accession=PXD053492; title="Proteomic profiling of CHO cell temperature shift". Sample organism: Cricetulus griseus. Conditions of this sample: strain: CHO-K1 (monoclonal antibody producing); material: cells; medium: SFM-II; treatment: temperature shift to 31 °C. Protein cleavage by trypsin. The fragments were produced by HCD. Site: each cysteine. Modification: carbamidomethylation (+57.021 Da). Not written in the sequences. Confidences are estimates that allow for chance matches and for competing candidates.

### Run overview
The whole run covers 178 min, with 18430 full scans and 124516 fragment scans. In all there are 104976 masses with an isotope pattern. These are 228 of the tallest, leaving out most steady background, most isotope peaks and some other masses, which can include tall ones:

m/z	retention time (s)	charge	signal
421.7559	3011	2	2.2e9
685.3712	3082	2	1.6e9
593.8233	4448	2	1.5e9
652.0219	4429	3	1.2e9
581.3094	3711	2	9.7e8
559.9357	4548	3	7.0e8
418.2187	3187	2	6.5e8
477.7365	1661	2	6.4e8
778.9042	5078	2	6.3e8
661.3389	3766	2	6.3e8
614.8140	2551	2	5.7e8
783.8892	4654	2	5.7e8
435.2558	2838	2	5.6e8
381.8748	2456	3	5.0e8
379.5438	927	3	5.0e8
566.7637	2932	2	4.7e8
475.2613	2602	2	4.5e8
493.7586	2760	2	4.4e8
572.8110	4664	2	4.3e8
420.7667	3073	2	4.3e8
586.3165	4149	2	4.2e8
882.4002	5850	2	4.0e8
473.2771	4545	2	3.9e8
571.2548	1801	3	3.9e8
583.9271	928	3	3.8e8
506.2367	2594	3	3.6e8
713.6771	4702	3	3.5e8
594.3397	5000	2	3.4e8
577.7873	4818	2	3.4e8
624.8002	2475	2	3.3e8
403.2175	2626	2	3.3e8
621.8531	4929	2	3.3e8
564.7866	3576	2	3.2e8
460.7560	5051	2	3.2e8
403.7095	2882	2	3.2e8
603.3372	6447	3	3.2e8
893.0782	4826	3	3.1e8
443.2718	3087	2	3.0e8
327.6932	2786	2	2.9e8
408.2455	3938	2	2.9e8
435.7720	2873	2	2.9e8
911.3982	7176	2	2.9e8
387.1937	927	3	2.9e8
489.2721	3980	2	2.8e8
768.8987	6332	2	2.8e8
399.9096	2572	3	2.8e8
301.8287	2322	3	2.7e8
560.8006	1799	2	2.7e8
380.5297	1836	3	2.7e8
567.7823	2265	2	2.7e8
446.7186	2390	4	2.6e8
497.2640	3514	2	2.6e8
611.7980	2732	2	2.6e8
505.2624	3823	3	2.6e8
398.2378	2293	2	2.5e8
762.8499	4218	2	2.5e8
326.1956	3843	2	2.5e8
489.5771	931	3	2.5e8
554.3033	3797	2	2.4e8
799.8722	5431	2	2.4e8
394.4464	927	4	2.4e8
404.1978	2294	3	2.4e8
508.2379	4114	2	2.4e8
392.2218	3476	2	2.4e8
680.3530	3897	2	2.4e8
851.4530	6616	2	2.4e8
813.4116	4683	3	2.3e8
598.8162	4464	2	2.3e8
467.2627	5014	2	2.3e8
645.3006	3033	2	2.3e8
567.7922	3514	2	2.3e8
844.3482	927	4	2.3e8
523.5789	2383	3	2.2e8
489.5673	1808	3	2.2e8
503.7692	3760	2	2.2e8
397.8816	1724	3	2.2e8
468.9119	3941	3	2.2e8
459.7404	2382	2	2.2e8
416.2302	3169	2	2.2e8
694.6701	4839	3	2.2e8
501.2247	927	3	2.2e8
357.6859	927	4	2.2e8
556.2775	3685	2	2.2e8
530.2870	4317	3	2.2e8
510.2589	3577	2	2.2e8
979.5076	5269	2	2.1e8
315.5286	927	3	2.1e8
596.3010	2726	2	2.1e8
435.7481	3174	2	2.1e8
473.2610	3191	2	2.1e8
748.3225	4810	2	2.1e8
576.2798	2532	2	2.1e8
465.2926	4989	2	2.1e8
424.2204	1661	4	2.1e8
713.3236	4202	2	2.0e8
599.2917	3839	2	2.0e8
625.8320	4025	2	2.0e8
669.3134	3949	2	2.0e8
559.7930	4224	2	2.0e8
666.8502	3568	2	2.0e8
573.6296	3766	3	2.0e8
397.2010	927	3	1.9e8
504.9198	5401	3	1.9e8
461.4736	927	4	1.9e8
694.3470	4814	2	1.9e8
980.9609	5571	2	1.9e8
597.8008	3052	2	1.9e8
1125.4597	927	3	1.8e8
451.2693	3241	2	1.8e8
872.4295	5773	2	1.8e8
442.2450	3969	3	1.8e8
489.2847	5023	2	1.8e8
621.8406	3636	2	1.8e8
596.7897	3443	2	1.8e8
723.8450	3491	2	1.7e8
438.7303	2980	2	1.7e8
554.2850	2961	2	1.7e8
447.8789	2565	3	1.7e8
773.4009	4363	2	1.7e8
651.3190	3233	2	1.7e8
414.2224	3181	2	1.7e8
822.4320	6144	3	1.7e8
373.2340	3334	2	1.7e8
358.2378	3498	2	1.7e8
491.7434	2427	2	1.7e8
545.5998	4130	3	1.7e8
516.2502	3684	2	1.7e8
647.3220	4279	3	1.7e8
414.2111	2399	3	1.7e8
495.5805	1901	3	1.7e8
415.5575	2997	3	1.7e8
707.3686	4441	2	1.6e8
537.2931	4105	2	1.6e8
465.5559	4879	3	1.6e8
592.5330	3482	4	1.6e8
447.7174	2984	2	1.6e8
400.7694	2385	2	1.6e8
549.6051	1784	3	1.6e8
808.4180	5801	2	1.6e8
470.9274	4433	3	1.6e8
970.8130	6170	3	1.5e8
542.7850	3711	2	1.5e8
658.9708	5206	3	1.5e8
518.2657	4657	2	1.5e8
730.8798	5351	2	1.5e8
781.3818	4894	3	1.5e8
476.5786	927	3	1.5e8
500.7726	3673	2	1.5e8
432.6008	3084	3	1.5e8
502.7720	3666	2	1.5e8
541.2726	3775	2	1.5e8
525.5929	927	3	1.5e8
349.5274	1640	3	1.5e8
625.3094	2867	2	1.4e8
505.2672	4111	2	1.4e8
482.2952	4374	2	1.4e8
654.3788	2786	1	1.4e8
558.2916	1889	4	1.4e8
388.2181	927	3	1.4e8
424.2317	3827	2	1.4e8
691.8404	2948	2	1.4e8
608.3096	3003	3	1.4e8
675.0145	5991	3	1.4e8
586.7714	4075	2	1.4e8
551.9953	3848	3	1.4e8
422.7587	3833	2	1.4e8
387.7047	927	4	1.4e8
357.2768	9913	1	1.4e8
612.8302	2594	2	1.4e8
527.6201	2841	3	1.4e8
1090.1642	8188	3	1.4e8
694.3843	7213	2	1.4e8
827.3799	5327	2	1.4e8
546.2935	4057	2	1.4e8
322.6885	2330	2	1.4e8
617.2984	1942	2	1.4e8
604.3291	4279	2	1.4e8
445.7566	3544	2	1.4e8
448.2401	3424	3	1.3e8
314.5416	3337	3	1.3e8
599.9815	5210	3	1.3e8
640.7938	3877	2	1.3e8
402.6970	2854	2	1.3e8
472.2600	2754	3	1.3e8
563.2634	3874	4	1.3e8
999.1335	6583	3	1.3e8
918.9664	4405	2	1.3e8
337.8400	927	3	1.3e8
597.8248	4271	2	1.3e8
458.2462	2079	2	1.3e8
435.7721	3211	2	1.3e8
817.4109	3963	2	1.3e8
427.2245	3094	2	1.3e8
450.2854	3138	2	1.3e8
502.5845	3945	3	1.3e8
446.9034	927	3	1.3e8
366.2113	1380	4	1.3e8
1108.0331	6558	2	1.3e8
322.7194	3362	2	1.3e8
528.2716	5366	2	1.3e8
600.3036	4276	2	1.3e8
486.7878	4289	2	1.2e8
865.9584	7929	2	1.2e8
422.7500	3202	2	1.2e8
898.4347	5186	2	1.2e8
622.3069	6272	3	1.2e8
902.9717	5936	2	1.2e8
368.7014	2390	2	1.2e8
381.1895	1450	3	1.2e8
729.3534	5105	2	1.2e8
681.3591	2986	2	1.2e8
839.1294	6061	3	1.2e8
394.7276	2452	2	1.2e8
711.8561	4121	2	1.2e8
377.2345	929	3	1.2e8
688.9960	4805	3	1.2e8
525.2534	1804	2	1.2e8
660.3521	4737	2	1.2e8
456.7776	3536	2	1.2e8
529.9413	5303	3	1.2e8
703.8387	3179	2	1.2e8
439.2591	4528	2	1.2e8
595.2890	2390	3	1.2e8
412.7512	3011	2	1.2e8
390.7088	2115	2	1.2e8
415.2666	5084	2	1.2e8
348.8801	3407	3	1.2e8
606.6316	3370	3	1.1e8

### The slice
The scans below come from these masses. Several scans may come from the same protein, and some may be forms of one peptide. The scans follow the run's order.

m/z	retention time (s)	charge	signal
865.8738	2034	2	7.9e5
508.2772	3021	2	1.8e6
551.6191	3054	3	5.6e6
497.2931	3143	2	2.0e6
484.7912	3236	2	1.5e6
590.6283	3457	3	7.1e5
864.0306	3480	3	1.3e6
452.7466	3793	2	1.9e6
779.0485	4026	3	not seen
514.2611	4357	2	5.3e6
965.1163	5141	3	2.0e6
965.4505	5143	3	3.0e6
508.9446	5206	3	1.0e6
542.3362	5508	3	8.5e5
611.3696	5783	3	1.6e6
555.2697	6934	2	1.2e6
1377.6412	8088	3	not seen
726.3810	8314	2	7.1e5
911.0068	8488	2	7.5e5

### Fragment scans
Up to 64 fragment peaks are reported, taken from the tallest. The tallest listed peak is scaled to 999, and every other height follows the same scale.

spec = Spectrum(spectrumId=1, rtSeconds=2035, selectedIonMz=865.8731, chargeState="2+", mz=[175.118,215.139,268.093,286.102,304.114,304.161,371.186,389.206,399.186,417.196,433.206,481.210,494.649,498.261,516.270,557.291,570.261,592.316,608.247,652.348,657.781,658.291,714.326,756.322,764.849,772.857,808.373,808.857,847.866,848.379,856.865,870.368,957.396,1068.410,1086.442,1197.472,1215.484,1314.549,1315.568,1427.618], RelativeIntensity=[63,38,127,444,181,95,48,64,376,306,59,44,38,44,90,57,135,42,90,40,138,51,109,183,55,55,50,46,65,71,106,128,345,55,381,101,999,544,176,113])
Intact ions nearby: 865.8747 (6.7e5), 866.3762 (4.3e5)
Peptide matches:
* DSTLVEESNGEHEER (99%)
Source protein: tRNA (adenine(58)-N(1))-methyltransferase non-catalytic subunit TRM6 (Trmt6, G3GSC9)
Annotated peaks: 1215.484 y10, 1314.549 y11, 286.102 b3-H2O, 1086.442 y9, 399.186 b4-H2O, 957.396 y8, 417.196 b4, 756.322 y6, 304.114 b3, 657.781 y11^2, 570.261 y4, 870.368 y7, 1427.618 b13, 714.326 y12^2, 856.865 precursor-H2O^2, 1197.472 y10-H2O, 304.161 y2, 608.247 y10^2, 516.270 b5, 175.118 y1, 433.206 y3, 764.849 y13^2, 808.373 y14^2, 498.261 b5-H2O, 215.139 TL internal

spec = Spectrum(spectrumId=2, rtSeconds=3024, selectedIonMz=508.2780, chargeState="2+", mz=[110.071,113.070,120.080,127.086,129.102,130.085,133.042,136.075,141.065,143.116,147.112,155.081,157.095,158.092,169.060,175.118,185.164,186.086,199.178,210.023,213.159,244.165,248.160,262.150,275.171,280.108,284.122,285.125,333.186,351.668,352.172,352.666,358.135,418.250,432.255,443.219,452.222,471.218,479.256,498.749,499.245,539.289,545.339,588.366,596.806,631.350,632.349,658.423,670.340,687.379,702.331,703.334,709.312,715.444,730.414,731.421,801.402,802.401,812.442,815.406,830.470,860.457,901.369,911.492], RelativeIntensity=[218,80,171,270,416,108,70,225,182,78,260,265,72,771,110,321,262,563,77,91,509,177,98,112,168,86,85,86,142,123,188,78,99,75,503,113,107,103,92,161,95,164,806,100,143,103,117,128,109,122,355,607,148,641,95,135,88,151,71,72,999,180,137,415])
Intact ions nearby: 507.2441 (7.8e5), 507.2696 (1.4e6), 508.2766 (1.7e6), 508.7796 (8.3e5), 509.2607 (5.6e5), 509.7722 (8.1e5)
Peptide matches:
* NADGLIVASR (99%)
Source protein: tRNA (adenine(58)-N(1))-methyltransferase non-catalytic subunit TRM6 (Trmt6, G3GSC9)
Annotated peaks: 830.470 y8, 545.339 y5, 158.092 a2, 715.444 y7, 186.086 b2, 432.255 y4, 175.118 y1, 333.186 y3, 658.423 y6, 262.150 y2, 169.060 b2-NH3, 471.218 b5, 358.135 b4

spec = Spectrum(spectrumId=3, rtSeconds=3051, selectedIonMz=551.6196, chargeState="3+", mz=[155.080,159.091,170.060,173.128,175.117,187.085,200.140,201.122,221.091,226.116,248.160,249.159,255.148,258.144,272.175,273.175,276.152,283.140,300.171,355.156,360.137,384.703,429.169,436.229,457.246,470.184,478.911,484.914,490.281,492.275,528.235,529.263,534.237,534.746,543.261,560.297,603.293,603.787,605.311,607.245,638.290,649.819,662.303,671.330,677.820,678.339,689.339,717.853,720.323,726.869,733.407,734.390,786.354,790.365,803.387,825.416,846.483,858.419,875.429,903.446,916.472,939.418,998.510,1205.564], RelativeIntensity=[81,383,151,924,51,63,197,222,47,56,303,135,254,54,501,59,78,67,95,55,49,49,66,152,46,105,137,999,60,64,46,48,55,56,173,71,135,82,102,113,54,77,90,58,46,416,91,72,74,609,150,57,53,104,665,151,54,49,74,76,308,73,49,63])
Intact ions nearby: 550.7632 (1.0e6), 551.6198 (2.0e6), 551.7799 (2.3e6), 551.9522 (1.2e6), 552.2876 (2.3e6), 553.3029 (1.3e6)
Peptide matches:
* SLPGAEDHIKDLETK (99%)
Source protein: Cartilage-associated protein (Crtap, A0A9J7FY62)
Annotated peaks: 484.914 y13^3, 173.128 a2, 726.869 y13^2, 678.339 y12^2, 248.160 y2, 201.122 b2, 733.407 y6, 607.245 PGAEDH internal, 470.184 PGAED internal, 605.311 y5, 717.853 y13-H2O^2, 492.275 y8^2, 490.281 y4, 226.116 PGA internal, 846.483 y7
Probable co-eluting peptide: WLNENAVEK, charge 2, m/z 551.78; its peaks: 276.152 y2, 300.171 b2, 560.297 y5, 689.339 y6, 803.387 y7, 916.472 y8

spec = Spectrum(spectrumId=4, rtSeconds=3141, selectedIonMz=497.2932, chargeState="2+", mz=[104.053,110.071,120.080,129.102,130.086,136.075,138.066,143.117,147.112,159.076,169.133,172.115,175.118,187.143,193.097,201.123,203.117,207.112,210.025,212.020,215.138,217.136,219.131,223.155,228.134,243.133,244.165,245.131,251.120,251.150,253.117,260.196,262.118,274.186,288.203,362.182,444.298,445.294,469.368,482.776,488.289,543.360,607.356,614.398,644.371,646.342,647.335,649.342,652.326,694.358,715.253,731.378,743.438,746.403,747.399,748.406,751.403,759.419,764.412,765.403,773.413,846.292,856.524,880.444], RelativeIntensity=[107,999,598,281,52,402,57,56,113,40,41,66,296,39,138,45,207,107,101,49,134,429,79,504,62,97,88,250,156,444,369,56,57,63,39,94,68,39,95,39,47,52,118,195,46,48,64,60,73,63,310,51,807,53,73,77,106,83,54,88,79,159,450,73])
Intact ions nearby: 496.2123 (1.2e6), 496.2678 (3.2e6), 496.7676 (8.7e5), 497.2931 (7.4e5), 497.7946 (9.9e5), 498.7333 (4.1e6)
Peptide matches:
* HLEAAALLR (99%)
Source protein: tRNA (adenine(58)-N(1))-methyltransferase non-catalytic subunit TRM6 (Trmt6, G3GSC9)
Annotated peaks: 110.071 imm. H, 743.438 y7, 223.155 a2, 856.524 y8, 251.150 b2, 175.118 y1, 614.398 y6, 362.182 b3-H2O, 543.360 y5, 488.289 precursor-H2O^2, 288.203 y2

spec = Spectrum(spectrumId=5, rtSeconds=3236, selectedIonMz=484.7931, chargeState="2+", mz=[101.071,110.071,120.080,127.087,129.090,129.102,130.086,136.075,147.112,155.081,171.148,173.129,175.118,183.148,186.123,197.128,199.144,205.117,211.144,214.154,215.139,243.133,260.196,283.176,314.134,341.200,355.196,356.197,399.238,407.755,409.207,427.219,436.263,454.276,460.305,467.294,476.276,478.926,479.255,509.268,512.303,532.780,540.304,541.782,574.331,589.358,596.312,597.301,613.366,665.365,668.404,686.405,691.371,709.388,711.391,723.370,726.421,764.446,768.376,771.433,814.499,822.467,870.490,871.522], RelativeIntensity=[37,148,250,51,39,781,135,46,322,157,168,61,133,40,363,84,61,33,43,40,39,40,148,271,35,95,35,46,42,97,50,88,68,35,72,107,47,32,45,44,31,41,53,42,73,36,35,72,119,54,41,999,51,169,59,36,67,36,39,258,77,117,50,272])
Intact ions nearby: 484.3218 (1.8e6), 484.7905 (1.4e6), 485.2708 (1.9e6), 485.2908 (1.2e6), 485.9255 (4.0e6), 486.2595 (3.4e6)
Peptide matches:
* PGKPESILK (99%)
Source protein: LRP chaperone MESD (Mesd, G3I9P1)
Annotated peaks: 686.405 y6, 129.102 y1-H2O, 186.123 GK internal, 147.112 y1, 871.522 y8, 283.176 b3, 709.388 b7, 155.081 b2, 260.196 y2, 130.086 y1-NH3, 822.467 b8, 407.755 y7^2, 427.219 PESI internal, 814.499 y7, 460.305 y4, 436.263 y8^2, 540.304 PESIL internal, 127.087 a2, 691.371 b7-H2O, 476.276 precursor-NH3^2, 509.268 b5, 399.238 y7-NH3^2, 668.404 y6-H2O, 589.358 y5, 314.134 PES internal, 355.196 b7^2

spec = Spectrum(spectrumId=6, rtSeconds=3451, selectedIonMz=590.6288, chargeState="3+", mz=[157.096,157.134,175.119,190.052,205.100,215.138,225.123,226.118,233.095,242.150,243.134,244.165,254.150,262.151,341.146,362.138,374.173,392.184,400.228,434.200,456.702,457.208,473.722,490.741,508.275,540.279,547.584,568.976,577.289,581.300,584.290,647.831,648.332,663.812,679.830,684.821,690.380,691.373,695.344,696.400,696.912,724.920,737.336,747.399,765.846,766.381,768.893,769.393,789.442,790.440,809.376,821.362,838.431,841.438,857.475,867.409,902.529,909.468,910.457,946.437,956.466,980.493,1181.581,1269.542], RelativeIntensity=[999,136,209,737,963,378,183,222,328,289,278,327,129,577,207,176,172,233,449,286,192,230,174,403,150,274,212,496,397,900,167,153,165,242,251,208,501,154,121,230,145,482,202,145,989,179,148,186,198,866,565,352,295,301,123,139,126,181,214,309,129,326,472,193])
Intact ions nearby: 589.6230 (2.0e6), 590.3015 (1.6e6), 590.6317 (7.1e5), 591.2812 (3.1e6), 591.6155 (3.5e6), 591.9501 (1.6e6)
Peptide matches:
* TMEIIPQDPENKEPK at M+1 (99%)
Source protein: tRNA (adenine(58)-N(1))-methyltransferase non-catalytic subunit TRM6 (Trmt6, G3GSC9)
Annotated peaks: 205.100 a2, 1181.581 y10, 233.095 b2, 244.165 y2, 841.438 y7, 242.150 y4-H2O^2, 457.208 b4-H2O, 769.393 y13^2 13C, 362.138 b3, 584.290 precursor-H2O^3, 648.332 y11^2 13C, 647.831 y11^2, 768.893 y13^2, 956.466 y8

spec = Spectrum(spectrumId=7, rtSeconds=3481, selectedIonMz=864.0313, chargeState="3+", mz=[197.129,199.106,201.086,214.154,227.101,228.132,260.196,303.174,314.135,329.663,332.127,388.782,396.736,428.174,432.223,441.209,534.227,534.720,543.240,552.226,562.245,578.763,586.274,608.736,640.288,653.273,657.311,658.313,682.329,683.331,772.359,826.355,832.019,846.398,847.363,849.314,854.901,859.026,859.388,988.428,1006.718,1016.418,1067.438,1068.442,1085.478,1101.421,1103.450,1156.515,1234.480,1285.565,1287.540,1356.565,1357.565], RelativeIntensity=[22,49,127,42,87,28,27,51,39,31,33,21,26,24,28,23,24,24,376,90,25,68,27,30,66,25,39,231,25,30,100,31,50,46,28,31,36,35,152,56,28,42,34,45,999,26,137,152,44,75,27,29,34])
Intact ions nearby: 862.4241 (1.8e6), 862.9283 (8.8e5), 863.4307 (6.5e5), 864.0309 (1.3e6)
Peptide matches:
* QISEQADEDSMAEAPESNPEEQR (99%)
Source protein: tRNA (adenine(58)-N(1))-methyltransferase non-catalytic subunit TRM6 (Trmt6, G3GSC9)
Annotated peaks: 1085.478 y9, 543.240 y9^2, 658.313 y5, 1156.515 y10, 859.388 y7, 1103.450 b10, 201.086 AE internal, 772.359 b7, 227.101 PE internal, 1285.565 y11, 578.763 y10^2, 640.288 b6-NH3, 988.428 y8, 303.174 y2, 199.106 PE-CO internal, 1068.442 y9-NH3, 1234.480 b11, 1016.418 b9, 214.154 a2, 314.135 PES internal, 657.311 b6, 332.127 MAE internal, 329.663 y5^2, 432.223 y3, 586.274 b5, 1287.540 b12-H2O, 428.174 PESN internal

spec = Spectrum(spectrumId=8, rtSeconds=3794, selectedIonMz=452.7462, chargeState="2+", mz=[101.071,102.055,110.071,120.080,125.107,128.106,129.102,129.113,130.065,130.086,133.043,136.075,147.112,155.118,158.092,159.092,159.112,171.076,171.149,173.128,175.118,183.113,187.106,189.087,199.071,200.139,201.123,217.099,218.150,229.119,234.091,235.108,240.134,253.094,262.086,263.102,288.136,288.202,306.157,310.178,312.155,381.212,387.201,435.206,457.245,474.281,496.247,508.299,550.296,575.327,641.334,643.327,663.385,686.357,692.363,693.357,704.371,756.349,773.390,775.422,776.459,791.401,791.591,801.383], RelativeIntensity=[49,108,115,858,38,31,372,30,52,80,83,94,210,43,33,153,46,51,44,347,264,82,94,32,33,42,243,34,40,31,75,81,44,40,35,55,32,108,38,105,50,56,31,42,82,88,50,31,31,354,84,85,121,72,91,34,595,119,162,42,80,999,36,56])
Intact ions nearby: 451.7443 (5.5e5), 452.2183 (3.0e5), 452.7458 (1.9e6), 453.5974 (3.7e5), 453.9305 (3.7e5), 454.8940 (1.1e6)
Peptide matches:
* LSETWLR (99%)
Source protein: tRNA (adenine(58)-N(1))-methyltransferase non-catalytic subunit TRM6 (Trmt6, G3GSC9)
Annotated peaks: 791.401 y6, 704.371 y5, 575.327 y4, 173.128 a2, 175.118 y1, 201.123 b2, 773.390 y6-H2O, 159.092 imm. W, 288.202 y2, 102.055 imm. E, 474.281 y3, 183.113 b2-H2O, 686.357 y5-H2O, 312.155 b3-H2O, 158.092 y1-NH3, 387.201 y6-H2O^2, 129.113 imm. R

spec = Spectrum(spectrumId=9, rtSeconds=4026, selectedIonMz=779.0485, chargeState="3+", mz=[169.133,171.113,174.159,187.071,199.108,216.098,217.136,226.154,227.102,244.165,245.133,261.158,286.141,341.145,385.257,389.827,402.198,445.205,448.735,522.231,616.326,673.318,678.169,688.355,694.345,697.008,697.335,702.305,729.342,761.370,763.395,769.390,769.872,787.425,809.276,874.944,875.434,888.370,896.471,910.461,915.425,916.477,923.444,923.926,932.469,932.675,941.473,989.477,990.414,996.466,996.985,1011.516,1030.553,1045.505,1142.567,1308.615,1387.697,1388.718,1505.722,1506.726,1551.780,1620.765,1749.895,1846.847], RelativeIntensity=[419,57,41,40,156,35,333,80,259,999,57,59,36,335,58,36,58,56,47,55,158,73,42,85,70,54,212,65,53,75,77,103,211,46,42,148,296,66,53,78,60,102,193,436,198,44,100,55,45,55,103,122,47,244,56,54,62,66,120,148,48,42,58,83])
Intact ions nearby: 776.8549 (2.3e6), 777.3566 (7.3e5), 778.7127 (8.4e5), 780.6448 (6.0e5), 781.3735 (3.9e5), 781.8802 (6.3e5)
Peptide matches:
* LMPENPTYGETAIEVSNKDPK at M+2 (80%)
* LMPEN[Deamidated]PTYGETAIEVSNKDPK at M+1 (10%)
The 1 Da shift has two readings: isotope or deamidation.
Source protein: E3 ubiquitin-protein ligase listerin (Ltn1, A0A8C2MX58)
Annotated peaks, assuming the first: 244.165 y2, 341.145 PEN internal, 217.136 a2, 1045.505 b19^2, 923.444 y17-NH3^2, 874.944 y16^2, 916.477 y8, 688.355 y6, 1846.847 b17, 226.154 y2-H2O, 694.345 y13^2, 702.305 PENPTY internal, 1387.697 y13, 245.133 b2, 445.205 SNKD internal, 996.466 y18^2, 697.008 y19^3, 787.425 y7

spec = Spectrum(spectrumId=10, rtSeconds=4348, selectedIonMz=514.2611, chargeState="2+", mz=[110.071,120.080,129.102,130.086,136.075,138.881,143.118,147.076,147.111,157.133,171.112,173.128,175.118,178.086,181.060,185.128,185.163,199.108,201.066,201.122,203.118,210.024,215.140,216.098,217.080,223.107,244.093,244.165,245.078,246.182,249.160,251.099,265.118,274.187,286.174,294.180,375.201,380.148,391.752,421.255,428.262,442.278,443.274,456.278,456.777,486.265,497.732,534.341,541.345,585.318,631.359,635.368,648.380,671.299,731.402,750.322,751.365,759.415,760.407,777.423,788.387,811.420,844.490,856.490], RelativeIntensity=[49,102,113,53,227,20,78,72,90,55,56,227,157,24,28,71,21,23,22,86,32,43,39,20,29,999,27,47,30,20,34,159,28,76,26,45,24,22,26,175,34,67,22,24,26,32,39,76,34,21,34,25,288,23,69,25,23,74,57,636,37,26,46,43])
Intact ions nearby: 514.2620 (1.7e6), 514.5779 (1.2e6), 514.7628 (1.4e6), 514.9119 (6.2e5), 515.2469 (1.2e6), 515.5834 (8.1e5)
Peptide matches:
* SYENLFVR (99%)
Source protein: Cartilage-associated protein (Crtap, A0A9J7FY62)
Annotated peaks: 223.107 a2, 777.423 y6, 648.380 y5, 136.075 imm. Y, 421.255 y3, 251.099 b2, 175.118 y1, 120.080 imm. F, 274.187 y2, 534.341 y4, 759.415 y6-H2O, 631.359 y5-NH3, 244.093 EN internal, 375.201 NLF internal, 380.148 b3, 216.098 EN-CO internal

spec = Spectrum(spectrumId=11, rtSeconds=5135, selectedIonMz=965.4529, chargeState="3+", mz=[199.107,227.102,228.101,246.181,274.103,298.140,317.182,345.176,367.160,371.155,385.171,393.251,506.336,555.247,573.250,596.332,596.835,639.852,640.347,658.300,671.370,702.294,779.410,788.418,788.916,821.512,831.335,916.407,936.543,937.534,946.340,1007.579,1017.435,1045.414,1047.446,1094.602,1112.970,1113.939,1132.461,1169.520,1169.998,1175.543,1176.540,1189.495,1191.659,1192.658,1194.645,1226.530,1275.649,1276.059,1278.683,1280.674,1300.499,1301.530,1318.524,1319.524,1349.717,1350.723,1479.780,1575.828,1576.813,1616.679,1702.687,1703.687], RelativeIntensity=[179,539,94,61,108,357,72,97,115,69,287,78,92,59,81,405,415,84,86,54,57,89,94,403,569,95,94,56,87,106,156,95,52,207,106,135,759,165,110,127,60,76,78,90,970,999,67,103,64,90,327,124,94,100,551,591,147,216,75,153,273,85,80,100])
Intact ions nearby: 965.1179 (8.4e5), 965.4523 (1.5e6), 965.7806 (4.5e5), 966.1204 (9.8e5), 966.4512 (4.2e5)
Peptide matches:
* AEDKEEEDVSGEPEASPSADTTILFVK at M+1 (99%)
Source protein: Translocon-associated protein subunit alpha (Ssr1, A0A8C2QQ39)
Annotated peaks: 1192.658 y11 13C, 1191.659 y11, 1319.524 b12 13C, 788.916 y15^2 13C, 1318.524 b12, 596.835 y11^2 13C, 596.332 y11^2, 788.418 y15^2, 298.140 PEA internal, 1278.683 y12, 385.171 PEAS internal, 1350.723 y13 13C, 1045.414 b9, 1575.828 y15, 1349.717 y13, 1094.602 y10, 1132.461 b10, 274.103 SGE internal, 1703.687 b16 13C, 1007.579 y9, 821.512 y7, 831.335 b7, 1300.499 b12-H2O, 779.410 y15-H2O^2, 506.336 y4, 1189.495 b11, 702.294 b6, 936.543 y8, 640.347 y12^2 13C, 639.852 y12^2, 573.250 b5, 1702.687 b16, 393.251 y3, 371.155 SGEP internal, 246.181 y2, 555.247 b5-H2O, 1017.435 a9

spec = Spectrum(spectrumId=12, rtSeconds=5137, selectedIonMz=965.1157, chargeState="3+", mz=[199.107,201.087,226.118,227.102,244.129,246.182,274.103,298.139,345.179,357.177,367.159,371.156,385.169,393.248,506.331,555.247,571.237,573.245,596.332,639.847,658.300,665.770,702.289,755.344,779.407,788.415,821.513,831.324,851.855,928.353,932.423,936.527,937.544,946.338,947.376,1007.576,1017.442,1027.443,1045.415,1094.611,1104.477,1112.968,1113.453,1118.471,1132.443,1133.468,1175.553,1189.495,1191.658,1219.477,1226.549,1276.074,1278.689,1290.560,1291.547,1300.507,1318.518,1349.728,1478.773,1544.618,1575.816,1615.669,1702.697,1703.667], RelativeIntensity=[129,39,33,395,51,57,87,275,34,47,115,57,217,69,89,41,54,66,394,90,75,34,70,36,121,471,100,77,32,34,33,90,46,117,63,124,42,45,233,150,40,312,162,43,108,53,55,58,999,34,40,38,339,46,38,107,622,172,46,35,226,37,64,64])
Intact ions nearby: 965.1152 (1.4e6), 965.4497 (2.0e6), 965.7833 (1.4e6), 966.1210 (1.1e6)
Peptide matches:
* AEDKEEEDVSGEPEASPSADTTILFVK (99%)
Source protein: Translocon-associated protein subunit alpha (Ssr1, A0A8C2QQ39)
Annotated peaks: 1191.658 y11, 1318.518 b12, 788.415 y15^2, 227.102 EP internal, 596.332 y11^2, 1278.689 y12, 298.139 PEA internal, 1045.415 b9, 1575.816 y15, 385.169 PEAS internal, 1349.728 y13, 1094.611 y10, 199.107 EP-CO internal, 1007.576 y9, 779.407 y15-H2O^2, 1132.443 b10, 1300.507 b12-H2O, 821.513 y7, 936.527 y8, 639.847 y12^2, 506.331 y4, 274.103 SGE internal, 831.324 b7, 702.289 b6, 393.248 y3, 573.245 b5, 1702.697 b16, 1189.495 b11, 371.156 SGEP internal, 246.182 y2, 244.129 DK internal, 1478.773 y14, 555.247 b5-H2O, 201.087 b2, 1615.669 b15, 1544.618 b14, 928.353 b8-H2O, 851.855 b16^2

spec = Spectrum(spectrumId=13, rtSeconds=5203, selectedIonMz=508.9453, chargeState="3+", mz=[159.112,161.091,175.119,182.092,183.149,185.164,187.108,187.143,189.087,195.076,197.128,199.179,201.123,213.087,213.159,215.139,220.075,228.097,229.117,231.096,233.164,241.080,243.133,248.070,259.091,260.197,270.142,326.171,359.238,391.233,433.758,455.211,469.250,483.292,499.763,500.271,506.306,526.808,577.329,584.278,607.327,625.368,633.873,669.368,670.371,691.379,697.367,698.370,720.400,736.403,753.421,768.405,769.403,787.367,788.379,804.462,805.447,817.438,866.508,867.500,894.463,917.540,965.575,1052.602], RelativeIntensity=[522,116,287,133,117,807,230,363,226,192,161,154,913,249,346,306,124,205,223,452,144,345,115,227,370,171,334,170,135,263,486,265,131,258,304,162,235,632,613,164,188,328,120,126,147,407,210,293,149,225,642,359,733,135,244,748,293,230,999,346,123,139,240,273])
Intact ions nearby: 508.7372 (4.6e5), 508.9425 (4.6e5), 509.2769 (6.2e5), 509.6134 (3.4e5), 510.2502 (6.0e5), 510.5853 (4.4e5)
Peptide matches:
* EEITSVLQDHLLK (99%)
Source protein: E3 ubiquitin-protein ligase listerin (Ltn1, A0A8C2MX58)
Annotated peaks: 866.508 y7, 753.421 y6, 526.808 y9^2, 577.329 y10^2, 433.758 y7^2, 231.096 a2, 259.091 b2, 187.143 y3^2, 241.080 b2-H2O, 625.368 y5, 1052.602 y9, 455.211 b4-H2O, 483.292 y8^2, 965.575 y8, 736.403 y6-NH3, 260.197 y2, 633.873 y11^2

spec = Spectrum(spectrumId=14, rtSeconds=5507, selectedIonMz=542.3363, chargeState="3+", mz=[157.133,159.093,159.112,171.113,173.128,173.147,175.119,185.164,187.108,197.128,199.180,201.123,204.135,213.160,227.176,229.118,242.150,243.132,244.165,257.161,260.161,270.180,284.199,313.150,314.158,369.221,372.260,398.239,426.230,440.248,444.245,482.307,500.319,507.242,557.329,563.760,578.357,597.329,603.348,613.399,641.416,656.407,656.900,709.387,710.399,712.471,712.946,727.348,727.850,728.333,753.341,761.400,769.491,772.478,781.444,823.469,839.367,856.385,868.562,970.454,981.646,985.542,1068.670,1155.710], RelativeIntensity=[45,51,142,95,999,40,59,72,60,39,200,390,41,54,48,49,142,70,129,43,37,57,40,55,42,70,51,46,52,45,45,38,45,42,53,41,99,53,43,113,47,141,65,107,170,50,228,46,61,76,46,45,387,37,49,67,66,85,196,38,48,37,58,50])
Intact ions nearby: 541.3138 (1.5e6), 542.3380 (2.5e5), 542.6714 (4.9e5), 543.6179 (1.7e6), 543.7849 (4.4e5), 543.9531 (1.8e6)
Peptide matches:
* TVLGVSSLVGVLQKPK (99%)
Source protein: E3 ubiquitin-protein ligase listerin (Ltn1, A0A8C2MX58)
Annotated peaks: 173.128 a2, 201.123 b2, 769.491 y7, 712.946 y14^2, 868.562 y8, 242.150 y4-NH3^2, 159.112 VS-CO internal, 656.407 y13^2, 244.165 y2, 613.399 y5, 578.357 y11^2, 171.113 LG internal, 185.164 VL-CO internal, 187.108 VS internal, 1068.670 y10, 270.180 VLG internal, 213.160 VL internal, 557.329 b6, 372.260 y3, 1155.710 y11, 712.471 y6, 981.646 y9, 398.239 GVLQ internal, 500.319 y4, 257.161 QK internal, 482.307 y4-H2O

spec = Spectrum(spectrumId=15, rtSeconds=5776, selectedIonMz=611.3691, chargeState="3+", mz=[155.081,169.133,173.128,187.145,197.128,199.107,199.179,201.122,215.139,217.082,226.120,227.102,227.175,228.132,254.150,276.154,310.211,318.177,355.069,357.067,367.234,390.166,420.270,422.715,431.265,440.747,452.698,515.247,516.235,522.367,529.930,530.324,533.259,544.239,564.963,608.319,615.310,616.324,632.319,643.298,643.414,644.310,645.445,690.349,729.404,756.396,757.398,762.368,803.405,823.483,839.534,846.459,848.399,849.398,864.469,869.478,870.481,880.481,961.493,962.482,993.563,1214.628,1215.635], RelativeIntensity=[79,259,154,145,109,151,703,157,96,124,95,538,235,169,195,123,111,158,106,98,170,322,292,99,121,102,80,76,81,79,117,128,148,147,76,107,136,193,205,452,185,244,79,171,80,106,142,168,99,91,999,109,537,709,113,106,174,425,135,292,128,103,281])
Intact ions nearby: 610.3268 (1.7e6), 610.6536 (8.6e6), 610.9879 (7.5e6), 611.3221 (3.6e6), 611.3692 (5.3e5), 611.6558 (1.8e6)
Peptide matches:
* LDKPQLQGIPVLVLGNK (90%)
Source protein: ADP-ribosylation factor-like protein 8B (Arl8b, A0A061HWS9)
Annotated peaks: 839.534 y8, 880.481 b8, 420.270 y8^2, 643.414 y6, 367.234 GIPV internal, 318.177 y3, 201.122 a2, 993.563 b9, 530.324 y5, 431.265 y4, 310.211 IPV internal, 440.747 b8^2, 823.483 b7, 522.367 PVLVL internal

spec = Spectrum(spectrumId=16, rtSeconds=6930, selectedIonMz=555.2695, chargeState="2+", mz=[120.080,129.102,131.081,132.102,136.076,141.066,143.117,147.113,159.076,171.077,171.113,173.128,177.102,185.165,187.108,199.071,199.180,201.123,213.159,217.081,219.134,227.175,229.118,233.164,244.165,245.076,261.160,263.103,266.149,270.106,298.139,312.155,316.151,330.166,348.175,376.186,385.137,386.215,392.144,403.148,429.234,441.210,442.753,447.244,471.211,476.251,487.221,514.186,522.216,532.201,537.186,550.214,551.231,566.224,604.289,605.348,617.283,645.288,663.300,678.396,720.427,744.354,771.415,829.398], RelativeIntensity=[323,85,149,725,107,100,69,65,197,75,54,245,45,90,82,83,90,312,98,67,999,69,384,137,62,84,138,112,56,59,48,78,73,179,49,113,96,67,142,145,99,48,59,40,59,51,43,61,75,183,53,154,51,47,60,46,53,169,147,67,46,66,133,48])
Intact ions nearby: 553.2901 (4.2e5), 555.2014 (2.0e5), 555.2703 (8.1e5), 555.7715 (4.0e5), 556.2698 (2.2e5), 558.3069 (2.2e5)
Peptide matches:
* GTEDFIVESL (99%)
Source protein: Translocon-associated protein subunit alpha (Ssr1, A0A8C2QQ39)
Annotated peaks: 219.134 y2, 132.102 y1, 229.118 VE internal, 120.080 imm. F, 201.123 y2-H2O, 159.076 b2, 532.201 b5-H2O, 330.166 y3-H2O, 645.288 b6-H2O, 550.214 b5, 131.081 a2, 663.300 b6, 403.148 b4, 392.144 EDF internal, 261.160 FI internal, 233.164 FI-CO internal, 376.186 DFI internal, 263.103 DF internal, 141.066 b2-H2O, 429.234 y4-H2O, 213.159 IV internal, 385.137 b4-H2O, 185.165 IV-CO internal, 245.076 ED internal, 199.071 ES-H2O internal, 522.216 a5, 316.151 VES internal, 217.081 ES internal, 744.354 b7-H2O, 270.106 b3-H2O, 348.175 y3, 298.139 VES-H2O internal, 447.244 y4

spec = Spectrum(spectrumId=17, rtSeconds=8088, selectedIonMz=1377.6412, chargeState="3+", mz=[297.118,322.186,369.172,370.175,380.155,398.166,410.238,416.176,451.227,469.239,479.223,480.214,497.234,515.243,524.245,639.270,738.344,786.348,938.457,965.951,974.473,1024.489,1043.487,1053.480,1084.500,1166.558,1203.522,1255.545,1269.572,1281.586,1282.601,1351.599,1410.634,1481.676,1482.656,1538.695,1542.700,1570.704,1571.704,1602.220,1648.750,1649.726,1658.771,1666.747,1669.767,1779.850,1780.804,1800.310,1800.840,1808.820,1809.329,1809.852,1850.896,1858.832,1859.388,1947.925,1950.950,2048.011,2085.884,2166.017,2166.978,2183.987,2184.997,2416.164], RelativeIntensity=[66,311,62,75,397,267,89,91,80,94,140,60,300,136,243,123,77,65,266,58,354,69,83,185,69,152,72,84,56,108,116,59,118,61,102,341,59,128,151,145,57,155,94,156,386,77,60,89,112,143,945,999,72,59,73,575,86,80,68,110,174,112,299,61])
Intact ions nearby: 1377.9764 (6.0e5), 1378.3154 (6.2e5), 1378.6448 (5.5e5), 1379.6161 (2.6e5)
Peptide matches:
* EQGTVPGFIGFGTSHSDFGYVPAIQGAEDIDSLVDSDFR (90%)
Source protein: E3 ubiquitin-protein ligase listerin (Ltn1, A0A8C2MX58)
Annotated peaks: 1947.925 y18, 974.473 y18^2, 1538.695 y14, 322.186 y2, 497.234 b5-H2O, 398.166 b4-H2O, 938.457 y8, 524.245 y4, 1053.480 y9, 2166.978 b21-NH3, 1666.747 y15, 1649.726 y15-NH3, 1166.558 y10, 1808.820 y34^2, 515.243 b5, 639.270 y5, 1410.634 y12, 1282.601 y11 13C, 2183.987 b21, 2166.017 b21-H2O, 1281.586 y11, 416.176 b4, 410.238 PAIQ internal, 1800.310 y34-NH3^2, 738.344 y6, 1779.850 y16, 1850.896 y17, 297.118 b3-H2O, 1481.676 y13, 965.951 y18-NH3^2, 1648.750 y15-H2O

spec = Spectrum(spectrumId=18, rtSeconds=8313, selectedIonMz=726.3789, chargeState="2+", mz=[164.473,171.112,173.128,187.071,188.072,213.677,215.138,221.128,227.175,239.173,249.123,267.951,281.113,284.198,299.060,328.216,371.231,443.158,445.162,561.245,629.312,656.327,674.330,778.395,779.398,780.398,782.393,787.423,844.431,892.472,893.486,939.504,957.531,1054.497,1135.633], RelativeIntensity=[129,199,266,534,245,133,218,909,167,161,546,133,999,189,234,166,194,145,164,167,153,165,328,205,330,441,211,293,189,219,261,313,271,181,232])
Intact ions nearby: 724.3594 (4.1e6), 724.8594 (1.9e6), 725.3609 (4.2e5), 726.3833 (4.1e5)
Peptide matches:
* GILSGTSDLLLTFD (80%)
* something else (20%)
Source protein: Vinculin (Vcl, A0A8C2MQX8), if the peptide is right
Annotated peaks: 281.113 y2, 939.504 b10-H2O, 957.531 b10, 171.112 b2, 371.231 b4, 844.431 b9, 284.198 b3

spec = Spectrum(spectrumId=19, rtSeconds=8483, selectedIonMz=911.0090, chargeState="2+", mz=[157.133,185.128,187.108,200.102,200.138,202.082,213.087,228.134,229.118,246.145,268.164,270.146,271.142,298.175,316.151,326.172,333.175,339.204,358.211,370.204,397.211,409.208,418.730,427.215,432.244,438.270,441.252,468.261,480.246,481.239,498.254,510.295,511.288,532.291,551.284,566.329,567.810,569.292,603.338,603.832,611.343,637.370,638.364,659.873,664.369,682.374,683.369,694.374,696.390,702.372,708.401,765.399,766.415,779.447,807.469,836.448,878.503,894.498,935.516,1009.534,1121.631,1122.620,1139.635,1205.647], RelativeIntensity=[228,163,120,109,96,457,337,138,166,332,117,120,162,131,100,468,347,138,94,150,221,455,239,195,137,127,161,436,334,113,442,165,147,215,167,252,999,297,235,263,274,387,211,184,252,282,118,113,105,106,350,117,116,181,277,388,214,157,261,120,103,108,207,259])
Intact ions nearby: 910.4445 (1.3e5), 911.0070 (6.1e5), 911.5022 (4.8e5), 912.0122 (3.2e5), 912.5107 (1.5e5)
Peptide matches:
* AIPDLTAPVAAVQAAVSNL (99%)
Source protein: Vinculin (Vcl, A0A8C2MQX8)
Annotated peaks: 326.172 IPD internal, 498.254 PDLTA internal, 333.175 y3, 246.145 y2, 682.374 b7, 611.343 b6, 664.369 b7-H2O, 566.329 PVAAVQ internal, 157.133 a2, 397.211 b4, 878.503 b9, 1139.635 y12, 427.215 PDLT internal, 229.118 y2-NH3, 510.295 b5, 185.128 b2, 370.204 AAVQ internal, 228.134 y2-H2O, 339.204 APVA internal, 432.244 y4, 438.270 PVAAV internal, 270.146 TAP internal, 268.164 APV internal, 1122.620 y12-NH3, 702.372 y7, 1121.631 y12-H2O, 316.151 y3-NH3

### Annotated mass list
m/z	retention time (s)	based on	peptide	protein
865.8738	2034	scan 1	DSTLVEESNGEHEER	Trmt6
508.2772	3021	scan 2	NADGLIVASR	Trmt6
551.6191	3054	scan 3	SLPGAEDHIKDLETK	Crtap
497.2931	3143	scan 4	HLEAAALLR	Trmt6
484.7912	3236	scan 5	PGKPESILK	Mesd
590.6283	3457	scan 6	TMEIIPQDPENKEPK at M+1	Trmt6
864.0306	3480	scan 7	QISEQADEDSMAEAPESNPEEQR	Trmt6
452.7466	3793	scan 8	LSETWLR	Trmt6
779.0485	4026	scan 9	LMPENPTYGETAIEVSNKDPK at M+2 (uncertain)	Ltn1
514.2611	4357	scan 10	SYENLFVR	Crtap
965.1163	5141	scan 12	AEDKEEEDVSGEPEASPSADTTILFVK	Ssr1
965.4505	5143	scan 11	AEDKEEEDVSGEPEASPSADTTILFVK at M+1	Ssr1
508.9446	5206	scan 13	EEITSVLQDHLLK	Ltn1
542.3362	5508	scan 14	TVLGVSSLVGVLQKPK	Ltn1
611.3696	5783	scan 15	LDKPQLQGIPVLVLGNK	Arl8b
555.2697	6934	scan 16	GTEDFIVESL	Ssr1
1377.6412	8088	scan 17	EQGTVPGFIGFGTSHSDFGYVPAIQGAEDIDSLVDSDFR	Ltn1
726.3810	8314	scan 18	GILSGTSDLLLTFD (uncertain)	Vcl, if the peptide is right
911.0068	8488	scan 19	AIPDLTAPVAAVQAAVSNL	Vcl

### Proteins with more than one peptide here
- Scans 1, 2, 4, 6, 7 and 8: 6 peptides of tRNA (adenine(58)-N(1))-methyltransferase non-catalytic subunit TRM6 (Trmt6, G3GSC9). These scans cover residues 281-333, 356-364, 367-376 and 424-430 of its 496 residues.
- Scans 3 and 10: 2 peptides of Cartilage-associated protein (Crtap, A0A9J7FY62). These scans cover residues 262-284 of its 473 residues.
- Scans 9, 13, 14 and 17: 4 peptides of E3 ubiquitin-protein ligase listerin (Ltn1, A0A8C2MX58). These scans cover residues 59-97, 219-231, 542-557 and 1551-1571 of its 1798 residues.
- Scans 11, 12 and 16: 2 peptides of Translocon-associated protein subunit alpha (Ssr1, A0A8C2QQ39). These scans cover residues 65-91 and 111-120 of its 286 residues.